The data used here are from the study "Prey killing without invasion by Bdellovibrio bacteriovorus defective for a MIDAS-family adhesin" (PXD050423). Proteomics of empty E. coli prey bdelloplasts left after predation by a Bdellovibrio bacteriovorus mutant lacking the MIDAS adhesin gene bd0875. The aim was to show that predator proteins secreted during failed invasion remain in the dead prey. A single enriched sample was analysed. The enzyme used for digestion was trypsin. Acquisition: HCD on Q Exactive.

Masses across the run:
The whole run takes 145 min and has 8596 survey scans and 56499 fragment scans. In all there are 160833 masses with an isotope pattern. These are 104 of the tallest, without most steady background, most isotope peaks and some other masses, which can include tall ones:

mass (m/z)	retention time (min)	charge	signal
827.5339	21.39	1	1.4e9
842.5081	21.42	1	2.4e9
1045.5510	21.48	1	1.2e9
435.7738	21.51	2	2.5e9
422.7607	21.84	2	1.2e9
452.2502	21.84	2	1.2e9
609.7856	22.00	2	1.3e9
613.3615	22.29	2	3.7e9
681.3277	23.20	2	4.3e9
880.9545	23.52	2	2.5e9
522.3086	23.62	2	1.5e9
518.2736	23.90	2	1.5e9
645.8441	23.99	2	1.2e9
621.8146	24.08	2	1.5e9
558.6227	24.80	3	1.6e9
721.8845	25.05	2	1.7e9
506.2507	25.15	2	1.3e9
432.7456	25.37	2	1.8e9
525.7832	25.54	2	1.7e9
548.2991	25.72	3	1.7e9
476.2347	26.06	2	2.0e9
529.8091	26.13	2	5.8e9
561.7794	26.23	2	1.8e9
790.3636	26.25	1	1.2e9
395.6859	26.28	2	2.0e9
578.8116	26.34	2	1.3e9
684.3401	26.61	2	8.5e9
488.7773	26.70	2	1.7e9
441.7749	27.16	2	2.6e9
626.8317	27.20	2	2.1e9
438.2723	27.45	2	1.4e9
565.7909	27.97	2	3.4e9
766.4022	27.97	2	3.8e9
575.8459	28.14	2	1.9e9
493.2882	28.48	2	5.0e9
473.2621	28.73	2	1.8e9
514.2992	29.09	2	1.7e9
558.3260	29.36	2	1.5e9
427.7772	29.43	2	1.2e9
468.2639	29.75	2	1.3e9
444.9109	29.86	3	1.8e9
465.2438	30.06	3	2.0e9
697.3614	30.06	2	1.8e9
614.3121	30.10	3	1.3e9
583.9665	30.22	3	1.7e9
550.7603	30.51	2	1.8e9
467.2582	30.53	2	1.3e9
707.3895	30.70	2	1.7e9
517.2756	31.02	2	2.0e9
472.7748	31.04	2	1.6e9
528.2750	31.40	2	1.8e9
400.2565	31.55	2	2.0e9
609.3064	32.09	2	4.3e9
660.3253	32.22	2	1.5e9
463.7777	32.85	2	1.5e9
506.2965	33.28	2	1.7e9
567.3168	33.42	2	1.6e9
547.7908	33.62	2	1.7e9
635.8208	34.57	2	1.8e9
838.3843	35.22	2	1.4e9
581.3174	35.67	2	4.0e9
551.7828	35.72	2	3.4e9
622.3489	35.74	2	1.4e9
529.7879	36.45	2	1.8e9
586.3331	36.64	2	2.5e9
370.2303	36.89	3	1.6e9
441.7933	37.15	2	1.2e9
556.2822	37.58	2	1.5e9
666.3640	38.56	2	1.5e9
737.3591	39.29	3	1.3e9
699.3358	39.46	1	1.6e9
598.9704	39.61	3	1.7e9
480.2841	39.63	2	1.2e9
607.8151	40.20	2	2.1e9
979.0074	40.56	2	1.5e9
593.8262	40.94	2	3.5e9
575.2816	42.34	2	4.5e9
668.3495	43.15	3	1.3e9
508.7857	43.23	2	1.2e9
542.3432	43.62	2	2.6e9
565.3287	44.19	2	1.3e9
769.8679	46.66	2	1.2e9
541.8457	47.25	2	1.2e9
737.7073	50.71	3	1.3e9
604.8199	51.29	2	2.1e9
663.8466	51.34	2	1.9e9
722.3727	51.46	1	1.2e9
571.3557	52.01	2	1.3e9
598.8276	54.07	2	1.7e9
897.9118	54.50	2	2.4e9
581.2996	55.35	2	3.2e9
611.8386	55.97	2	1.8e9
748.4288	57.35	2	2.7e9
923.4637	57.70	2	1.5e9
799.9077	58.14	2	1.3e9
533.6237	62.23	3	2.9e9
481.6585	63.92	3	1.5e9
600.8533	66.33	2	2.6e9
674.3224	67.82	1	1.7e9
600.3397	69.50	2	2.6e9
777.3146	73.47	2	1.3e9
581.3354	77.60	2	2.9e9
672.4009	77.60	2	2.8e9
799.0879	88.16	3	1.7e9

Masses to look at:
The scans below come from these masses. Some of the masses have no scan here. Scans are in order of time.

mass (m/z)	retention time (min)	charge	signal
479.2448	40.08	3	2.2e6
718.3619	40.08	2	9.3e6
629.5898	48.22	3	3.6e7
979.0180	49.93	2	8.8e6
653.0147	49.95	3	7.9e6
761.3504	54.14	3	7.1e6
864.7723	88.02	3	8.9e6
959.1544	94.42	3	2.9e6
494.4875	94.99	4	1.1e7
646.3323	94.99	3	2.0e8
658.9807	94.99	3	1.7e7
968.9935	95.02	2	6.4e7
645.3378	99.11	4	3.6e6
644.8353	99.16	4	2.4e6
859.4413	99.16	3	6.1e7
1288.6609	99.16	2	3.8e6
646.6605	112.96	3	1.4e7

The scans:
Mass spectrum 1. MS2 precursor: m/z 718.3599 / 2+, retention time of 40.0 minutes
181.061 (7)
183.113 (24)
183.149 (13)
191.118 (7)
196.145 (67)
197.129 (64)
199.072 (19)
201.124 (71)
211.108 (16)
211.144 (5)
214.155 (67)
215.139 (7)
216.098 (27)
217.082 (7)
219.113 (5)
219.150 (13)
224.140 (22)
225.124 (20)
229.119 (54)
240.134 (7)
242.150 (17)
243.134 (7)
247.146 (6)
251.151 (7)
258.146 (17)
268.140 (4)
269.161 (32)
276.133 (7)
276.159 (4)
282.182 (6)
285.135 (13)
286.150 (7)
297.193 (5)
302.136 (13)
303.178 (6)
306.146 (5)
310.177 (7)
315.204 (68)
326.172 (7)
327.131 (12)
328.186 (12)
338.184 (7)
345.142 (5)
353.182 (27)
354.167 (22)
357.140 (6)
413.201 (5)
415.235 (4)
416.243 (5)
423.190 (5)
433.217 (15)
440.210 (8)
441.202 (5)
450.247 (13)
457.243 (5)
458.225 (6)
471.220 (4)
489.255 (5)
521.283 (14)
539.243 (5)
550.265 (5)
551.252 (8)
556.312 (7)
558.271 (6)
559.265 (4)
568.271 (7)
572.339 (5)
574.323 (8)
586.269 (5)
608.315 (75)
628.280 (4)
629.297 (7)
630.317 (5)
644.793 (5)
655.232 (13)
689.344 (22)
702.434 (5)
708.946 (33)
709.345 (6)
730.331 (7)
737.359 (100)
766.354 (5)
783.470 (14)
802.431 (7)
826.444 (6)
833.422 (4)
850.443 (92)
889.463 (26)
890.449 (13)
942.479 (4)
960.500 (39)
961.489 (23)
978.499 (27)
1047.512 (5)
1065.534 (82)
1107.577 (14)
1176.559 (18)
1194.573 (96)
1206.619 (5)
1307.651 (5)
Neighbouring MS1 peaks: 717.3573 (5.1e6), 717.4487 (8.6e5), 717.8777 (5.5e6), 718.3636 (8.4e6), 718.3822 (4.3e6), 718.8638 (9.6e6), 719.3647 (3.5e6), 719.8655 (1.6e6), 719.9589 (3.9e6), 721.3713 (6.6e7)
Top candidate: QIESQIESAFQR
Match confidence: very high
Annotation: 303.178 [y2], 450.247 [y3], 521.283 [y4], 608.315 [y5], 737.359 [y6], 850.443 [y7], 978.499 [y8], 1065.534 [y9], 1194.573 [y10], 1307.651 [y11], 242.150 [b2], 458.225 [b4], 286.150 [y2-NH3], 433.217 [y3-NH3], 833.422 [y7-NH3], 1176.559 [y10-H2O], 224.140 [b2-H2O], 225.124 [b2-NH3], 353.182 [b3-H2O], 354.167 [b3-NH3], 440.210 [b4-H2O], 441.202 [b4-NH3], 568.271 [b5-H2O], 214.155 [a2], 191.118 [internal AF-CO], 199.072 [internal ES-H2O], 215.139 [internal IE-CO], 216.098 [internal SQ], 217.082 [internal ES], 219.113 [internal AF], 243.134 [internal IE], 276.133 [internal FQ], 306.146 [internal SAF], 327.131 [internal ESQ-H2O], 345.142 [internal ESQ]

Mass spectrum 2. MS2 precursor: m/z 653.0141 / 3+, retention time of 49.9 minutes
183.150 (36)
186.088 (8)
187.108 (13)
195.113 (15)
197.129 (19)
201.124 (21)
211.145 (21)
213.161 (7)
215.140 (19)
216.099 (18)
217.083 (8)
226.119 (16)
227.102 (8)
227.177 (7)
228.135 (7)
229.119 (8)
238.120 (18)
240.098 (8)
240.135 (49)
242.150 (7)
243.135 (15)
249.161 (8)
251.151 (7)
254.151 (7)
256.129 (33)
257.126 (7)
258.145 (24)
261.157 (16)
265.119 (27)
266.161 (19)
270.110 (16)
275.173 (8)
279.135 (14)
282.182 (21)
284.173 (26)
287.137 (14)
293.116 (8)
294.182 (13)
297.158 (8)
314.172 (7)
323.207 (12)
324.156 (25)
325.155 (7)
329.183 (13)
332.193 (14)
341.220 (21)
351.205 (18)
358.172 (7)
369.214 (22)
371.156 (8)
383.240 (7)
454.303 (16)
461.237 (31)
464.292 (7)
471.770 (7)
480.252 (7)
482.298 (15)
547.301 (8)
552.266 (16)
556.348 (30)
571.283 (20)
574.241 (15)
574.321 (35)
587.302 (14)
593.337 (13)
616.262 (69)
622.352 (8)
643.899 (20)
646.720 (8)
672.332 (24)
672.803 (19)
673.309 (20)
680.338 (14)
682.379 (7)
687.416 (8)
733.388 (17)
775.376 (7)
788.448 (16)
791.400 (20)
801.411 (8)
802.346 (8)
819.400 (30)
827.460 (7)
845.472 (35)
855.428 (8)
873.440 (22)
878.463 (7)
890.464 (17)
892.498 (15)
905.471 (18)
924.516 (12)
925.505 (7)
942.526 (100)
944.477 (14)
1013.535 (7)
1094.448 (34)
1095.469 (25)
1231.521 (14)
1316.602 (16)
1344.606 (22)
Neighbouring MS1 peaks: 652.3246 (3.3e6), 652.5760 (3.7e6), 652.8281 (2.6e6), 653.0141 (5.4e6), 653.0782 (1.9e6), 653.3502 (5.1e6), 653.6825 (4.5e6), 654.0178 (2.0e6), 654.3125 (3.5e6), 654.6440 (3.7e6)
Top candidate: ASVIDTATNAAPGTILEANK
Match confidence: very high
Annotation: 261.157 [y2], 332.193 [y3], 461.237 [y4], 574.321 [y5], 687.416 [y6], 788.448 [y7], 845.472 [y8], 942.526 [y9], 471.770 [y9++], 258.145 [b3], 587.302 [b6], 873.440 [b9], 944.477 [b10], 827.460 [y8-H2O], 924.516 [y9-H2O], 925.505 [y9-NH3], 240.135 [b3-H2O], 855.428 [b9-H2O], 226.119 [internal APG], 238.120 [internal PGT-H2O], 256.129 [internal PGT], 257.126 [internal NAA], 287.137 [internal ATN], 297.158 [internal AAPG], 314.172 [internal LEA], 358.172 [internal ATNA], 369.214 [internal PGTI], 482.298 [internal PGTIL]

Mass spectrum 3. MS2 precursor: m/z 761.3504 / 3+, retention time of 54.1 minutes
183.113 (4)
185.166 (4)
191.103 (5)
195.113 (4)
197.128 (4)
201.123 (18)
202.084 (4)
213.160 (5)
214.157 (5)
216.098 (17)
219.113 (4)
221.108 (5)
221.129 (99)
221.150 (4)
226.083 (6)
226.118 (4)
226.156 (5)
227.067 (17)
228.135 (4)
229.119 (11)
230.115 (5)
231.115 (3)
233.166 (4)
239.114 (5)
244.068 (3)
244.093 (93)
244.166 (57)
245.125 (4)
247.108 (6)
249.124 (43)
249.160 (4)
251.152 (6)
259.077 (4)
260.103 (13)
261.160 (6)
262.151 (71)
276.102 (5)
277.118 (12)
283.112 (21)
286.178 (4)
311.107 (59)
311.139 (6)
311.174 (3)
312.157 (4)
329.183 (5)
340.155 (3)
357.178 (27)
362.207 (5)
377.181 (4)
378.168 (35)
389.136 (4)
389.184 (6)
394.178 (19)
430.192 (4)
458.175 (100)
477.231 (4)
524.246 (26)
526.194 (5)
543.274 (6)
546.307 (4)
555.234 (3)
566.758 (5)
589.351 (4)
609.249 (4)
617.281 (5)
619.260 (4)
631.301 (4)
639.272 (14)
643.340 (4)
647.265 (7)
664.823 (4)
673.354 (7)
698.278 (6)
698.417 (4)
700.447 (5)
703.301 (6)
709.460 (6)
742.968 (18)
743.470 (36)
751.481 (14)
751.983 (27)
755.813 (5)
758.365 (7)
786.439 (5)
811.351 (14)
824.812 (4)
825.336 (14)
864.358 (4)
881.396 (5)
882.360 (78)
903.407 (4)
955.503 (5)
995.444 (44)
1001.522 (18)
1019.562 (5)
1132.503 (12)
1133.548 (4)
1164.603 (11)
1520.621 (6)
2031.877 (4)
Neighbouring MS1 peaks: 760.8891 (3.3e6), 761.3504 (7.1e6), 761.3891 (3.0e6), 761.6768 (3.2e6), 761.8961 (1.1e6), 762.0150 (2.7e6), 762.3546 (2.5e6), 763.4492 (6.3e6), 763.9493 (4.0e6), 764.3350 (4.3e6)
Top candidate: no peptide assigned

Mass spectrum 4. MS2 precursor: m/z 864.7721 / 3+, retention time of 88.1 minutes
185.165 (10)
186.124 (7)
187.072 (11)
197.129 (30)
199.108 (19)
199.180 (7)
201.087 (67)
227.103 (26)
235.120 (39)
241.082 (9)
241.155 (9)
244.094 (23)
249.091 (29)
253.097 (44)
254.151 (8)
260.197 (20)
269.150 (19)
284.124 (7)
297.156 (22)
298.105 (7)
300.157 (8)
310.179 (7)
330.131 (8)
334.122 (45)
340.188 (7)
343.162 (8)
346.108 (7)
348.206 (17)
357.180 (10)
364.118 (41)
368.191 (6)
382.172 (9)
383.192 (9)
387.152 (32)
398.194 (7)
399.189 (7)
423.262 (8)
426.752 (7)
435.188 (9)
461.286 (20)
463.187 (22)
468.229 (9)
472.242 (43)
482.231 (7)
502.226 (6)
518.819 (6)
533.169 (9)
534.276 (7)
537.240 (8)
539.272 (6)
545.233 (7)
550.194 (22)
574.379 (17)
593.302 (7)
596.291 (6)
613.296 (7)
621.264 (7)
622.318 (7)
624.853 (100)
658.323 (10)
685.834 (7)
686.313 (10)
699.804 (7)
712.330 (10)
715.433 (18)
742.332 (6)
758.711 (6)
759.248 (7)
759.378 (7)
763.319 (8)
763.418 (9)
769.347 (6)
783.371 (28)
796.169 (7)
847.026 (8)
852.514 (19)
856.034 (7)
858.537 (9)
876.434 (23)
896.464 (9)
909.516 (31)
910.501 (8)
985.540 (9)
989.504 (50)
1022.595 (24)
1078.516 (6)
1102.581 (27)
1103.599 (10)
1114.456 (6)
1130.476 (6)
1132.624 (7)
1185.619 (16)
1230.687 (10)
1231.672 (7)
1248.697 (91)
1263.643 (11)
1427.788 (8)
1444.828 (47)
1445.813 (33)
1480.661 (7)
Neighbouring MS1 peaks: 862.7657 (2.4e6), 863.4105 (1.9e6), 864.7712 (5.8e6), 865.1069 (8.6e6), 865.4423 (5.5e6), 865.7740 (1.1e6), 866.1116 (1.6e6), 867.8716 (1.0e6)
Top candidate: AEEGIWM[+15.9949]TDVPVPELGHNDLLIK
Match confidence: very high
Annotation: 260.197 [y2], 715.433 [y6], 426.752 [y7++], 909.516 [y8], 1022.595 [y9], 1248.697 [y11], 624.853 [y11++], 1444.828 [y13], 1103.599 [y19++], 201.087 [b2], 330.131 [b3], 387.152 [b4], 686.313 [b6], 1230.687 [y11-H2O], 1231.672 [y11-NH3], 1427.788 [y13-NH3], 482.231 [b5-H2O], 1130.476 [b10-H2O], 658.323 [a6], 300.157 [internal EGI], 340.188 [internal PEL], 343.162 [internal NDL], 346.108 [internal M[+15.9949]TD-H2O], 364.118 [internal M[+15.9949]TD], 463.187 [internal M[+15.9949]TDV], 550.194 [internal WM[+15.9949]TD]

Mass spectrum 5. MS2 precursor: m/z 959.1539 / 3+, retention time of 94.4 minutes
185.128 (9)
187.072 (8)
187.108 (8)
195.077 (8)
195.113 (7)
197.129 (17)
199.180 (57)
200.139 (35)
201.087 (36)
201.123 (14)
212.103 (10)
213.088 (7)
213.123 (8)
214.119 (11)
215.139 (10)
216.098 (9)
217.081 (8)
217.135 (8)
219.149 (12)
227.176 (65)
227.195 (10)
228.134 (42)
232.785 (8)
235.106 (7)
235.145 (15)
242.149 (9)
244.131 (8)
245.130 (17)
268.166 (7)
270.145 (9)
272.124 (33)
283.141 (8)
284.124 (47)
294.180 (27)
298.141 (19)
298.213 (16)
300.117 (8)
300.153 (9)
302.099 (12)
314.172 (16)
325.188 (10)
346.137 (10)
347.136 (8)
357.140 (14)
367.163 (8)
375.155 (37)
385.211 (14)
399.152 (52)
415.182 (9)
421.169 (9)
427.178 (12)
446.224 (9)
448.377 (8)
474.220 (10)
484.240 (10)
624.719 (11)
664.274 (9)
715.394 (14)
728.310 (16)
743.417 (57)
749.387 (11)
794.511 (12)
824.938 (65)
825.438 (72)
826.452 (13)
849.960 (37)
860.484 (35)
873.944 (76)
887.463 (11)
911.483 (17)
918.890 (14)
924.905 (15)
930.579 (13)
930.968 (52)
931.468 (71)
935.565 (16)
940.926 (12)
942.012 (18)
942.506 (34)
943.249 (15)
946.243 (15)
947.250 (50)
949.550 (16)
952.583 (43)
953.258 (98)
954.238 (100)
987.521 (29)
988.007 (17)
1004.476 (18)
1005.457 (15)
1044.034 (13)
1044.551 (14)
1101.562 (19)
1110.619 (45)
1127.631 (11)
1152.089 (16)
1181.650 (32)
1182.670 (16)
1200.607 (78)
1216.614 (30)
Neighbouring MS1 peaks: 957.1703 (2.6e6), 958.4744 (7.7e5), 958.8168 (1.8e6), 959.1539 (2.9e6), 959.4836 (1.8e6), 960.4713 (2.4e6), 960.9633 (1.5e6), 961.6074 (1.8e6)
Top candidate: SATDVPAEELPDSEMFLLGRPMLQAR picked at isotope +2
Match confidence: high
Annotation: 715.394 [y6], 824.938 [y14++], 987.521 [y17++], 1152.089 [y20++], 1200.607 [y21++], 375.155 [b4], 474.220 [b5], 911.483 [y8-NH3], 873.944 [y15-NH3++], 357.140 [b4-H2O], 446.224 [a5], 825.438 [y14++ M+1]

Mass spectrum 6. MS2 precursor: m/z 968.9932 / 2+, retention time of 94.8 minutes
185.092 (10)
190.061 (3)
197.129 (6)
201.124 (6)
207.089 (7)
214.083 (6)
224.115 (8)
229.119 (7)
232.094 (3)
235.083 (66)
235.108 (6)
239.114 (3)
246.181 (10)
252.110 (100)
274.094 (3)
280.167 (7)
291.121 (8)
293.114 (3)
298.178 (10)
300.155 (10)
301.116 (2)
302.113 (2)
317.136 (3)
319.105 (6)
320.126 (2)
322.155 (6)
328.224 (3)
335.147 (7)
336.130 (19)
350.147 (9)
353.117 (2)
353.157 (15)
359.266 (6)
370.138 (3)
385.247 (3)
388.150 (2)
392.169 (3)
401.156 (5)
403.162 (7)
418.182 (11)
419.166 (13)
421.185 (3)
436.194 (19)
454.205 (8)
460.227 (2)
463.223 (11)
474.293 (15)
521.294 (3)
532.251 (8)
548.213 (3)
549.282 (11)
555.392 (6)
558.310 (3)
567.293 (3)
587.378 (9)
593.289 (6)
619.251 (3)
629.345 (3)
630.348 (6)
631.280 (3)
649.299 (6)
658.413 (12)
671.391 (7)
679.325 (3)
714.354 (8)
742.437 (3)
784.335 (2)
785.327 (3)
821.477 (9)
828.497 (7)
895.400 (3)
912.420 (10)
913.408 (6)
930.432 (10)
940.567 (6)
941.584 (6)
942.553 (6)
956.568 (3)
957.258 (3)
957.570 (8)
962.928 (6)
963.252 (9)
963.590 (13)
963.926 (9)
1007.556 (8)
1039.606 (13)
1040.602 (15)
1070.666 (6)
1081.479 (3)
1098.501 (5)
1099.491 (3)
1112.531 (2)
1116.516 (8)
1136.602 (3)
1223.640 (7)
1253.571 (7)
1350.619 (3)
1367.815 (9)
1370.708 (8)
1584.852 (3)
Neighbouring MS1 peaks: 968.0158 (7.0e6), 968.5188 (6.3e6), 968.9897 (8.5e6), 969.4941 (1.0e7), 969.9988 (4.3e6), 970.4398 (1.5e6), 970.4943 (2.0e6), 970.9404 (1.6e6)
Top candidate: NHTTIFSEWYALDLVK
Match confidence: very high
Annotation: 246.181 [y2], 359.266 [y3], 474.293 [y4], 587.378 [y5], 658.413 [y6], 821.477 [y7], 1007.556 [y8], 1136.602 [y9], 1223.640 [y10], 1370.708 [y11], 252.110 [b2], 353.157 [b3], 454.205 [b4], 567.293 [b5], 714.354 [b6], 930.432 [b8], 1116.516 [b9], 1350.619 [b11], 235.083 [b2-NH3], 335.147 [b3-H2O], 336.130 [b3-NH3], 436.194 [b4-H2O], 549.282 [b5-H2O], 912.420 [b8-H2O], 913.408 [b8-NH3], 1098.501 [b9-H2O], 1099.491 [b9-NH3], 631.280 [b10-H2O++], 224.115 [a2], 201.124 [internal LD-CO], 229.119 [internal LD], 235.108 [internal FS], 239.114 [internal HT], 300.155 [internal ALD], 322.155 [internal WY-CO], 350.147 [internal WY], 403.162 [internal SEW], 421.185 [internal WYA], 463.223 [internal YALD]

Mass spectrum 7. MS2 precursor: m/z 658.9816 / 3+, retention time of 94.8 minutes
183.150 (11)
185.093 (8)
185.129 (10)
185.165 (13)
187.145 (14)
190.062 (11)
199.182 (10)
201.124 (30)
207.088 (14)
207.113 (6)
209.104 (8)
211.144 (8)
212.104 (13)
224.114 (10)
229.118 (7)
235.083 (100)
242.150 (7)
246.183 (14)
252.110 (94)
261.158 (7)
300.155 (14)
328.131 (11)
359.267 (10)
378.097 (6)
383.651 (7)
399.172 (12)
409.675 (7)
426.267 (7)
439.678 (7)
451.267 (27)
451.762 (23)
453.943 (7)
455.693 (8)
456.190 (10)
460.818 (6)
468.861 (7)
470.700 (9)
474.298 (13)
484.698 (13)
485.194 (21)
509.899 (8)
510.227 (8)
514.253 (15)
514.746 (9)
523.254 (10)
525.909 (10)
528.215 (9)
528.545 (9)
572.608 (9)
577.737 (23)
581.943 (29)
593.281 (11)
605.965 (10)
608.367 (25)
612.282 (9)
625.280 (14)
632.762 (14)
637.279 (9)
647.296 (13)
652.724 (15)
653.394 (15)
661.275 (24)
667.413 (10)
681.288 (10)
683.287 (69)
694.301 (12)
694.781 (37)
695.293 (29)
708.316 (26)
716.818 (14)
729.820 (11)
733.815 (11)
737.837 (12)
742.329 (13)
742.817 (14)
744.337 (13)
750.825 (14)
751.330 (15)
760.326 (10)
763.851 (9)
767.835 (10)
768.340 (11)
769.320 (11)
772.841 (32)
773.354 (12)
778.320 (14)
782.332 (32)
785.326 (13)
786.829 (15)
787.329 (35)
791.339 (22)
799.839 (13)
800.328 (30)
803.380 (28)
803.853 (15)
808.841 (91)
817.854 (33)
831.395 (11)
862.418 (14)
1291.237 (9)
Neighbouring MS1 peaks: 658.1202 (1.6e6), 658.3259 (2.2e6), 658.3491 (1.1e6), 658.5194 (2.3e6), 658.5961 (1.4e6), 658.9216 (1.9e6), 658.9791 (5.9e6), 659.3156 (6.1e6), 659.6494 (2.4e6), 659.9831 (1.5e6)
Top candidate: NHTTIFSEWYALDLVK + a calcium ion in place of two protons (+37.947 Da) (site open)
Match confidence: very low
Annotation: 246.183 [y2], 359.267 [y3], 474.298 [y4], 862.418 [y14++], 252.110 [b2], 484.698 [b8++], 577.737 [b9++], 694.781 [b11++], 751.330 [b12++], 808.841 [b13++], 803.380 [y13-NH3++], 235.083 [b2-NH3], 742.329 [b12-H2O++], 742.817 [b12-NH3++], 799.839 [b13-H2O++], 800.328 [b13-NH3++], 224.114 [a2], 300.155 [internal ALD]

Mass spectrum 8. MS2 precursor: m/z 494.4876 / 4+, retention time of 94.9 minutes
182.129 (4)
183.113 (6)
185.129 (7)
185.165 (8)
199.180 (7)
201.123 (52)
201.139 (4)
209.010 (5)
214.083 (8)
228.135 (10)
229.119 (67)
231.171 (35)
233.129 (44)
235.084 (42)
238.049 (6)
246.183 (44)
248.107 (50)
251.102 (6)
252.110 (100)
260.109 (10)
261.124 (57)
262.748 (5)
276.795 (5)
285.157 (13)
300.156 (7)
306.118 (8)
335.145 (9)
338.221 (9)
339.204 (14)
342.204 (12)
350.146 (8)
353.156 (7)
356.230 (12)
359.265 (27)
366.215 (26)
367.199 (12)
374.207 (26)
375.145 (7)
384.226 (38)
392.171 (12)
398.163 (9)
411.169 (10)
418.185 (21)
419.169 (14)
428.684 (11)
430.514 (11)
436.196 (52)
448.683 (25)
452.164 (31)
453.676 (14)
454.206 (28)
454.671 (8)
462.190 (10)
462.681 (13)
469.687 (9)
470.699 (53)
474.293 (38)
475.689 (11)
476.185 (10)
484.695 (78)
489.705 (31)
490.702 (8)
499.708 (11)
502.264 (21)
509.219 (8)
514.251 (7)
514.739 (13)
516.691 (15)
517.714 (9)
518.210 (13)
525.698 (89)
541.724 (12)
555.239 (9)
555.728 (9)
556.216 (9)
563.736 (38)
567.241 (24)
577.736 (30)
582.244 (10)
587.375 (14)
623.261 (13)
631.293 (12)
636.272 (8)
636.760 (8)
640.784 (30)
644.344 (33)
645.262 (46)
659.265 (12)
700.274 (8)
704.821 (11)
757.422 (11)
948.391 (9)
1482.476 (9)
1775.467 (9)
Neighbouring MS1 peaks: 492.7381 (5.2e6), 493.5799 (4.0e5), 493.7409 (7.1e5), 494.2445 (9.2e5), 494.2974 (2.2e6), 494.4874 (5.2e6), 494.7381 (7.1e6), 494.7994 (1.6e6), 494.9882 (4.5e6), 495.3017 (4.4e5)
Compared with scan 6, the neutral mass is about 37.95 Da heavier. Shared peaks include that scan's b2, b3, b4, y2, y3, y4 and y5.
Top candidate: NHTTIFSEWYALDLVK plus a calcium ion in place of two protons (+37.947 Da), site not determined
Match confidence: high
Annotation: 246.183 [y2], 359.265 [y3], 474.293 [y4], 587.375 [y5], 631.293 [y10++], 704.821 [y11++], 252.110 [b2], 353.156 [b3], 454.206 [b4], 484.695 [b8++], 577.736 [b9++], 659.265 [b10++], 235.084 [b2-NH3], 335.145 [b3-H2O], 436.196 [b4-H2O], 475.689 [b8-H2O++], 476.185 [b8-NH3++], 300.156 [internal ALD], 342.204 [internal LDL]

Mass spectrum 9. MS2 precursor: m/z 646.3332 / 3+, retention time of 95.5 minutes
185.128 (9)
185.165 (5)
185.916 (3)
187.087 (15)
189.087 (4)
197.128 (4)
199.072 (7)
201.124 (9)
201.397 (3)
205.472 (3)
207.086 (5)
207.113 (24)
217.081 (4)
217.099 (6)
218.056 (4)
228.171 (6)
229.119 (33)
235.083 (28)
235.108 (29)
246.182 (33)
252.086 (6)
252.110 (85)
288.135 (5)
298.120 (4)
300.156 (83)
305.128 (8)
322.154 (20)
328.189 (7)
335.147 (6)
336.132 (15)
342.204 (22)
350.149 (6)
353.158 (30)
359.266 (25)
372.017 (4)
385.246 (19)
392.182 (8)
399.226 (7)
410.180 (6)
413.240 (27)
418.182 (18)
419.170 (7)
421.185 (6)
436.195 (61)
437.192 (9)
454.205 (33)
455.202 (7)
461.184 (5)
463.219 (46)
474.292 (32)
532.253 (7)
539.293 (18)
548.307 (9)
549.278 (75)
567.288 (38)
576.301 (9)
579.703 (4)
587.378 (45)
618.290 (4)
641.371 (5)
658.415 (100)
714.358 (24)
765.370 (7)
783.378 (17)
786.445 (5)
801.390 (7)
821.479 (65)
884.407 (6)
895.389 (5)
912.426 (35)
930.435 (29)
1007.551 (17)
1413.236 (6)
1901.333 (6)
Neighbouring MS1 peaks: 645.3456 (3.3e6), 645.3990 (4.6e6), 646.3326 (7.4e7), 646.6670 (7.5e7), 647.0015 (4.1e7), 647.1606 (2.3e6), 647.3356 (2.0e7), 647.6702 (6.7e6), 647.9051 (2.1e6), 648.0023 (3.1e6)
Same neutral mass as scan 6, at another charge. Recurring here: that scan's b8, y2, y3, y4, y5, y6, y7 and y8.
Top candidate: NHTTIFSEWYALDLVK
Match confidence: very high
Annotation: 246.182 [y2], 359.266 [y3], 474.292 [y4], 587.378 [y5], 658.415 [y6], 821.479 [y7], 1007.551 [y8], 252.110 [b2], 353.158 [b3], 454.205 [b4], 567.288 [b5], 714.358 [b6], 801.390 [b7], 930.435 [b8], 228.171 [y2-H2O], 235.083 [b2-NH3], 335.147 [b3-H2O], 336.132 [b3-NH3], 436.195 [b4-H2O], 549.278 [b5-H2O], 783.378 [b7-H2O], 912.426 [b8-H2O], 539.293 [a5], 185.128 [internal AL], 189.087 [internal SE-CO], 199.072 [internal SE-H2O], 201.124 [internal LD-CO], 207.113 [internal FS-CO], 217.081 [internal SE], 217.099 [internal FS-H2O], 229.119 [internal LD], 235.108 [internal FS], 300.156 [internal ALD], 322.154 [internal WY-CO], 328.189 [internal DLV], 342.204 [internal LDL], 350.149 [internal WY], 413.240 [internal ALDL], 421.185 [internal WYA], 463.219 [internal YALD]

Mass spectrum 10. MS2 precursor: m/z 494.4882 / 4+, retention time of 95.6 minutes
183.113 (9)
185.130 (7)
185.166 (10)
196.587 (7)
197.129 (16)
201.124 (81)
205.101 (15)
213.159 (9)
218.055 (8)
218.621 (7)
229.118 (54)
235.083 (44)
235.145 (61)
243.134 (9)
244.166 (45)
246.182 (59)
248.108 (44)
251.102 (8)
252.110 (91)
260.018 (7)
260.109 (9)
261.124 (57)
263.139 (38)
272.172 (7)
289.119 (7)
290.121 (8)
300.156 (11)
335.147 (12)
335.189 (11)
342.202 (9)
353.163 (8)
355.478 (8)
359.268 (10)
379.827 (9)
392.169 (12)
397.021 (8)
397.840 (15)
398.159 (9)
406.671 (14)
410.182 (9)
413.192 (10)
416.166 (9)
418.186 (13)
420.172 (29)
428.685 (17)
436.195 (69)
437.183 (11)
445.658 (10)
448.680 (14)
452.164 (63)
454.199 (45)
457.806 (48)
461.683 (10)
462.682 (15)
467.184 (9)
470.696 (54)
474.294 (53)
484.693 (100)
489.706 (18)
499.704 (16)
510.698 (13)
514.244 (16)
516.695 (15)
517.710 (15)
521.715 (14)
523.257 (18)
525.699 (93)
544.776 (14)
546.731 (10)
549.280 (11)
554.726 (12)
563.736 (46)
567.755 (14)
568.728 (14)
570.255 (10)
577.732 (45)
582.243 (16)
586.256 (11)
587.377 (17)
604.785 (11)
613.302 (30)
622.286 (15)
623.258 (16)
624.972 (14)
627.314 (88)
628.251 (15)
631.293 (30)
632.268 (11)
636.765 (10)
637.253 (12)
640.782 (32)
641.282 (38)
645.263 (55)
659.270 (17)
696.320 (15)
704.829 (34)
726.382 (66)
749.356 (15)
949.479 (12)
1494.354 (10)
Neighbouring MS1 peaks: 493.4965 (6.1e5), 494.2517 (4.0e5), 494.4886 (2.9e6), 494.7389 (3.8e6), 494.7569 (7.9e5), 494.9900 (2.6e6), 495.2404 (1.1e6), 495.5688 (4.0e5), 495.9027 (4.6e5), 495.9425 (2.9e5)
Same precursor as scan 8. Shared peaks include scan 8's b9++, b10++, y2, y3, y4, y5, y10++ and y11++.
Top candidate: NHTTIFSEWYALDLVK, carrying a calcium ion in place of two protons (+37.947 Da) at an undetermined site
Match confidence: high
Annotation: 246.182 [y2], 359.268 [y3], 474.294 [y4], 587.377 [y5], 631.293 [y10++], 704.829 [y11++], 252.110 [b2], 353.163 [b3], 454.199 [b4], 484.693 [b8++], 577.732 [b9++], 659.270 [b10++], 622.286 [y10-H2O++], 696.320 [y11-NH3++], 235.083 [b2-NH3], 335.147 [b3-H2O], 436.195 [b4-H2O], 437.183 [b4-NH3], 549.280 [b5-H2O], 568.728 [b9-H2O++], 300.156 [internal ALD], 342.202 [internal LDL]

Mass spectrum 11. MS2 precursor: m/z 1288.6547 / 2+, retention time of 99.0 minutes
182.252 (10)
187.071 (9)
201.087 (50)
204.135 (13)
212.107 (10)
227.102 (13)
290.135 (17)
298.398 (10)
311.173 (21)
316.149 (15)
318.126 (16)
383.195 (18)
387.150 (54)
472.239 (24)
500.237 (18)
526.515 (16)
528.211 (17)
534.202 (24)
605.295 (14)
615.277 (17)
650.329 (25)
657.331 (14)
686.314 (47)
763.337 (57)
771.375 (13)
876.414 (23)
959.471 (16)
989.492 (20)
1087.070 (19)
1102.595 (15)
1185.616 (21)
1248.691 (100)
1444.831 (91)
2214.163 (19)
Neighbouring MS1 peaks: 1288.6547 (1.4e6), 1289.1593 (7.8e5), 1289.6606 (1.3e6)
Relative to scan 4, the neutral mass is about 16.00 Da lighter. The peaks in common include that scan's b2, b4, b6, y11 and y13.
Top candidate: AEEGIWMTDVPVPELGHNDLLIK
Match confidence: high
Annotation: 1248.691 [y11], 1444.831 [y13], 201.087 [b2], 387.150 [b4], 500.237 [b5], 686.314 [b6], 1087.070 [y19-NH3++], 472.239 [a5], 187.071 [internal EG], 227.102 [internal PE], 290.135 [internal WM-CO], 316.149 [internal TDV], 318.126 [internal WM], 534.202 [internal WMTD]

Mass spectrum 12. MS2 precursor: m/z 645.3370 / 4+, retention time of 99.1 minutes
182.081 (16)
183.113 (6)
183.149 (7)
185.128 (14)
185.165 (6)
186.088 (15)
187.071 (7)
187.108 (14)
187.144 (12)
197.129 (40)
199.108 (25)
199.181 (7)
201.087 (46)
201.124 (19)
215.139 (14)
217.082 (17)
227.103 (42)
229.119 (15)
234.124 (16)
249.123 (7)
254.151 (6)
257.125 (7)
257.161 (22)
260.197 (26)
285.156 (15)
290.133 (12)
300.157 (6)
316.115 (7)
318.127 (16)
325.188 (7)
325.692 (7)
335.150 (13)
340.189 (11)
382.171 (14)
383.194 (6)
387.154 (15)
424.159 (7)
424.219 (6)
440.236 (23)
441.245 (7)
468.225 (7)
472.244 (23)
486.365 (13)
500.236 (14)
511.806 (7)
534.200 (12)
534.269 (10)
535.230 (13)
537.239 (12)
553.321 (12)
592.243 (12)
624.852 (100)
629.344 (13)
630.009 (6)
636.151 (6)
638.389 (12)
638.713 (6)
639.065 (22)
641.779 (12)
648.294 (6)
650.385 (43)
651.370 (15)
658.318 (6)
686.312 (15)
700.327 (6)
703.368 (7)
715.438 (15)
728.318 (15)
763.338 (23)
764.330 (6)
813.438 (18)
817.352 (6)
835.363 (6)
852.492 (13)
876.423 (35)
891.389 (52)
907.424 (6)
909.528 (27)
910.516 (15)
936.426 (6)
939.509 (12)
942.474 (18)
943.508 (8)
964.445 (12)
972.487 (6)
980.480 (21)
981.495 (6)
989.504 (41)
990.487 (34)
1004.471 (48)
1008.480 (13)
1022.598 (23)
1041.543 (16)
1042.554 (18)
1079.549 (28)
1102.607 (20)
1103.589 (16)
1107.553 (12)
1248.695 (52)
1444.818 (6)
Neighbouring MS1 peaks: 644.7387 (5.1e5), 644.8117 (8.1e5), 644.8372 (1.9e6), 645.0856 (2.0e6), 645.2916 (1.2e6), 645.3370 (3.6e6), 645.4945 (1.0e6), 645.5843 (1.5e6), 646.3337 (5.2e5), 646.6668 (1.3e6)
Top candidate: AEEGIWMTDVPVPELGHNDLLIK picked at isotope +2
Match confidence: very high
Annotation: 260.197 [y2], 187.144 [y3++], 486.365 [y4], 715.438 [y6], 852.492 [y7], 909.528 [y8], 1022.598 [y9], 511.806 [y9++], 1248.695 [y11], 624.852 [y11++], 1444.818 [y13], 201.087 [b2], 387.154 [b4], 500.236 [b5], 686.312 [b6], 817.352 [b7], 472.244 [a5], 658.318 [a6], 300.157 [internal EGI], 316.115 [internal EEG], 340.189 [internal PEL], 424.159 [internal GHND], 534.200 [internal WMTD], 534.269 [internal PELGH]

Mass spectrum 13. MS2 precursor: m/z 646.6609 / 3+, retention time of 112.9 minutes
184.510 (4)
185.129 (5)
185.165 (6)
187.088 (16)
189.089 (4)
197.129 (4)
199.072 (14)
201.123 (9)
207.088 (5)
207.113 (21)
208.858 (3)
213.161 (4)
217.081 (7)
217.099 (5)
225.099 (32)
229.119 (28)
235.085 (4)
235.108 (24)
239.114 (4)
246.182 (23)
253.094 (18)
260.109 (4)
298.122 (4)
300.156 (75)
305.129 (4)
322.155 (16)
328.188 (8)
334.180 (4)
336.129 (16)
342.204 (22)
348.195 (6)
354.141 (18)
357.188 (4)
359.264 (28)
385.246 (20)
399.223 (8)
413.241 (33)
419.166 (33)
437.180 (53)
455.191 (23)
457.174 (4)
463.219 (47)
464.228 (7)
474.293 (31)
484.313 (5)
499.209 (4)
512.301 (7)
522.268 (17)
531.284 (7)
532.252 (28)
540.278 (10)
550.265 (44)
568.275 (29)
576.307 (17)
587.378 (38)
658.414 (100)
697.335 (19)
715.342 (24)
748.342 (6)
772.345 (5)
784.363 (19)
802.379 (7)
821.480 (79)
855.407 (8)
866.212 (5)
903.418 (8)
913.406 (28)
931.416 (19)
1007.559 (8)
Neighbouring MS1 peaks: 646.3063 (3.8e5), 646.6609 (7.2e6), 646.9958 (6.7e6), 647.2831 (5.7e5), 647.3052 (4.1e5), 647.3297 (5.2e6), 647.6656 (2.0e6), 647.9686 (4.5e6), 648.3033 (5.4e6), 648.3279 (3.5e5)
Relative to scan 9, this peptide measures about 0.98 Da heavier. Shared peaks include that scan's y2, y3, y4, y5, y6, y7 and y8. Shifted by that mass: scan 9's b2 to 253.094, b3 to 354.141, b4 to 455.191, b5 to 568.275, b6 to 715.342.
Top candidate: N[+0.9840]HTTIFSEWYALDLVK
Match confidence: very high
Annotation: 246.182 [y2], 359.264 [y3], 474.293 [y4], 587.378 [y5], 658.414 [y6], 821.480 [y7], 1007.559 [y8], 253.094 [b2], 354.141 [b3], 455.191 [b4], 568.275 [b5], 715.342 [b6], 802.379 [b7], 931.416 [b8], 235.085 [b2-H2O], 336.129 [b3-H2O], 437.180 [b4-H2O], 550.265 [b5-H2O], 697.335 [b6-H2O], 784.363 [b7-H2O], 913.406 [b8-H2O], 225.099 [a2], 540.278 [a5], 903.418 [a8], 185.129 [internal AL], 185.165 [internal LV-CO], 189.089 [internal SE-CO], 199.072 [internal SE-H2O], 201.123 [internal LD-CO], 207.113 [internal FS-CO], 213.161 [internal LV], 217.081 [internal SE], 217.099 [internal FS-H2O], 229.119 [internal LD], 235.108 [internal FS], 239.114 [internal HT], 300.156 [internal ALD], 328.188 [internal DLV], 342.204 [internal LDL], 348.195 [internal IFS], 413.241 [internal ALDL], 463.219 [internal YALD]

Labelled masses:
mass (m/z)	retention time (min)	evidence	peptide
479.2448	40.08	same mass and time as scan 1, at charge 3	QIESQIESAFQR
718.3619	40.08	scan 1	QIESQIESAFQR
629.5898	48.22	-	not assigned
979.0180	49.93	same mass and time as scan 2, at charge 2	ASVIDTATNAAPGTILEANK
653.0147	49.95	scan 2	ASVIDTATNAAPGTILEANK
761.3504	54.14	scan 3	not assigned
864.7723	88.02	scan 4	AEEGIWM[+15.9949]TDVPVPELGHNDLLIK
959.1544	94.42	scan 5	SATDVPAEELPDSEMFLLGRPMLQAR picked at isotope +2
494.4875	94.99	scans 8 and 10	NHTTIFSEWYALDLVK plus a calcium ion in place of two protons (+37.947 Da), site not determined
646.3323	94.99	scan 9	NHTTIFSEWYALDLVK
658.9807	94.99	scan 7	NHTTIFSEWYALDLVK, carrying a calcium ion in place of two protons (+37.947 Da) at an undetermined site (only a guess)
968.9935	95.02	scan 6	NHTTIFSEWYALDLVK
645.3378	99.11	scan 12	AEEGIWMTDVPVPELGHNDLLIK picked at isotope +2
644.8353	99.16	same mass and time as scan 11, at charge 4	AEEGIWMTDVPVPELGHNDLLIK
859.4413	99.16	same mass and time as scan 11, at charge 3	AEEGIWMTDVPVPELGHNDLLIK
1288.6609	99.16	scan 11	AEEGIWMTDVPVPELGHNDLLIK
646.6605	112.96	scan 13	N[+0.9840]HTTIFSEWYALDLVK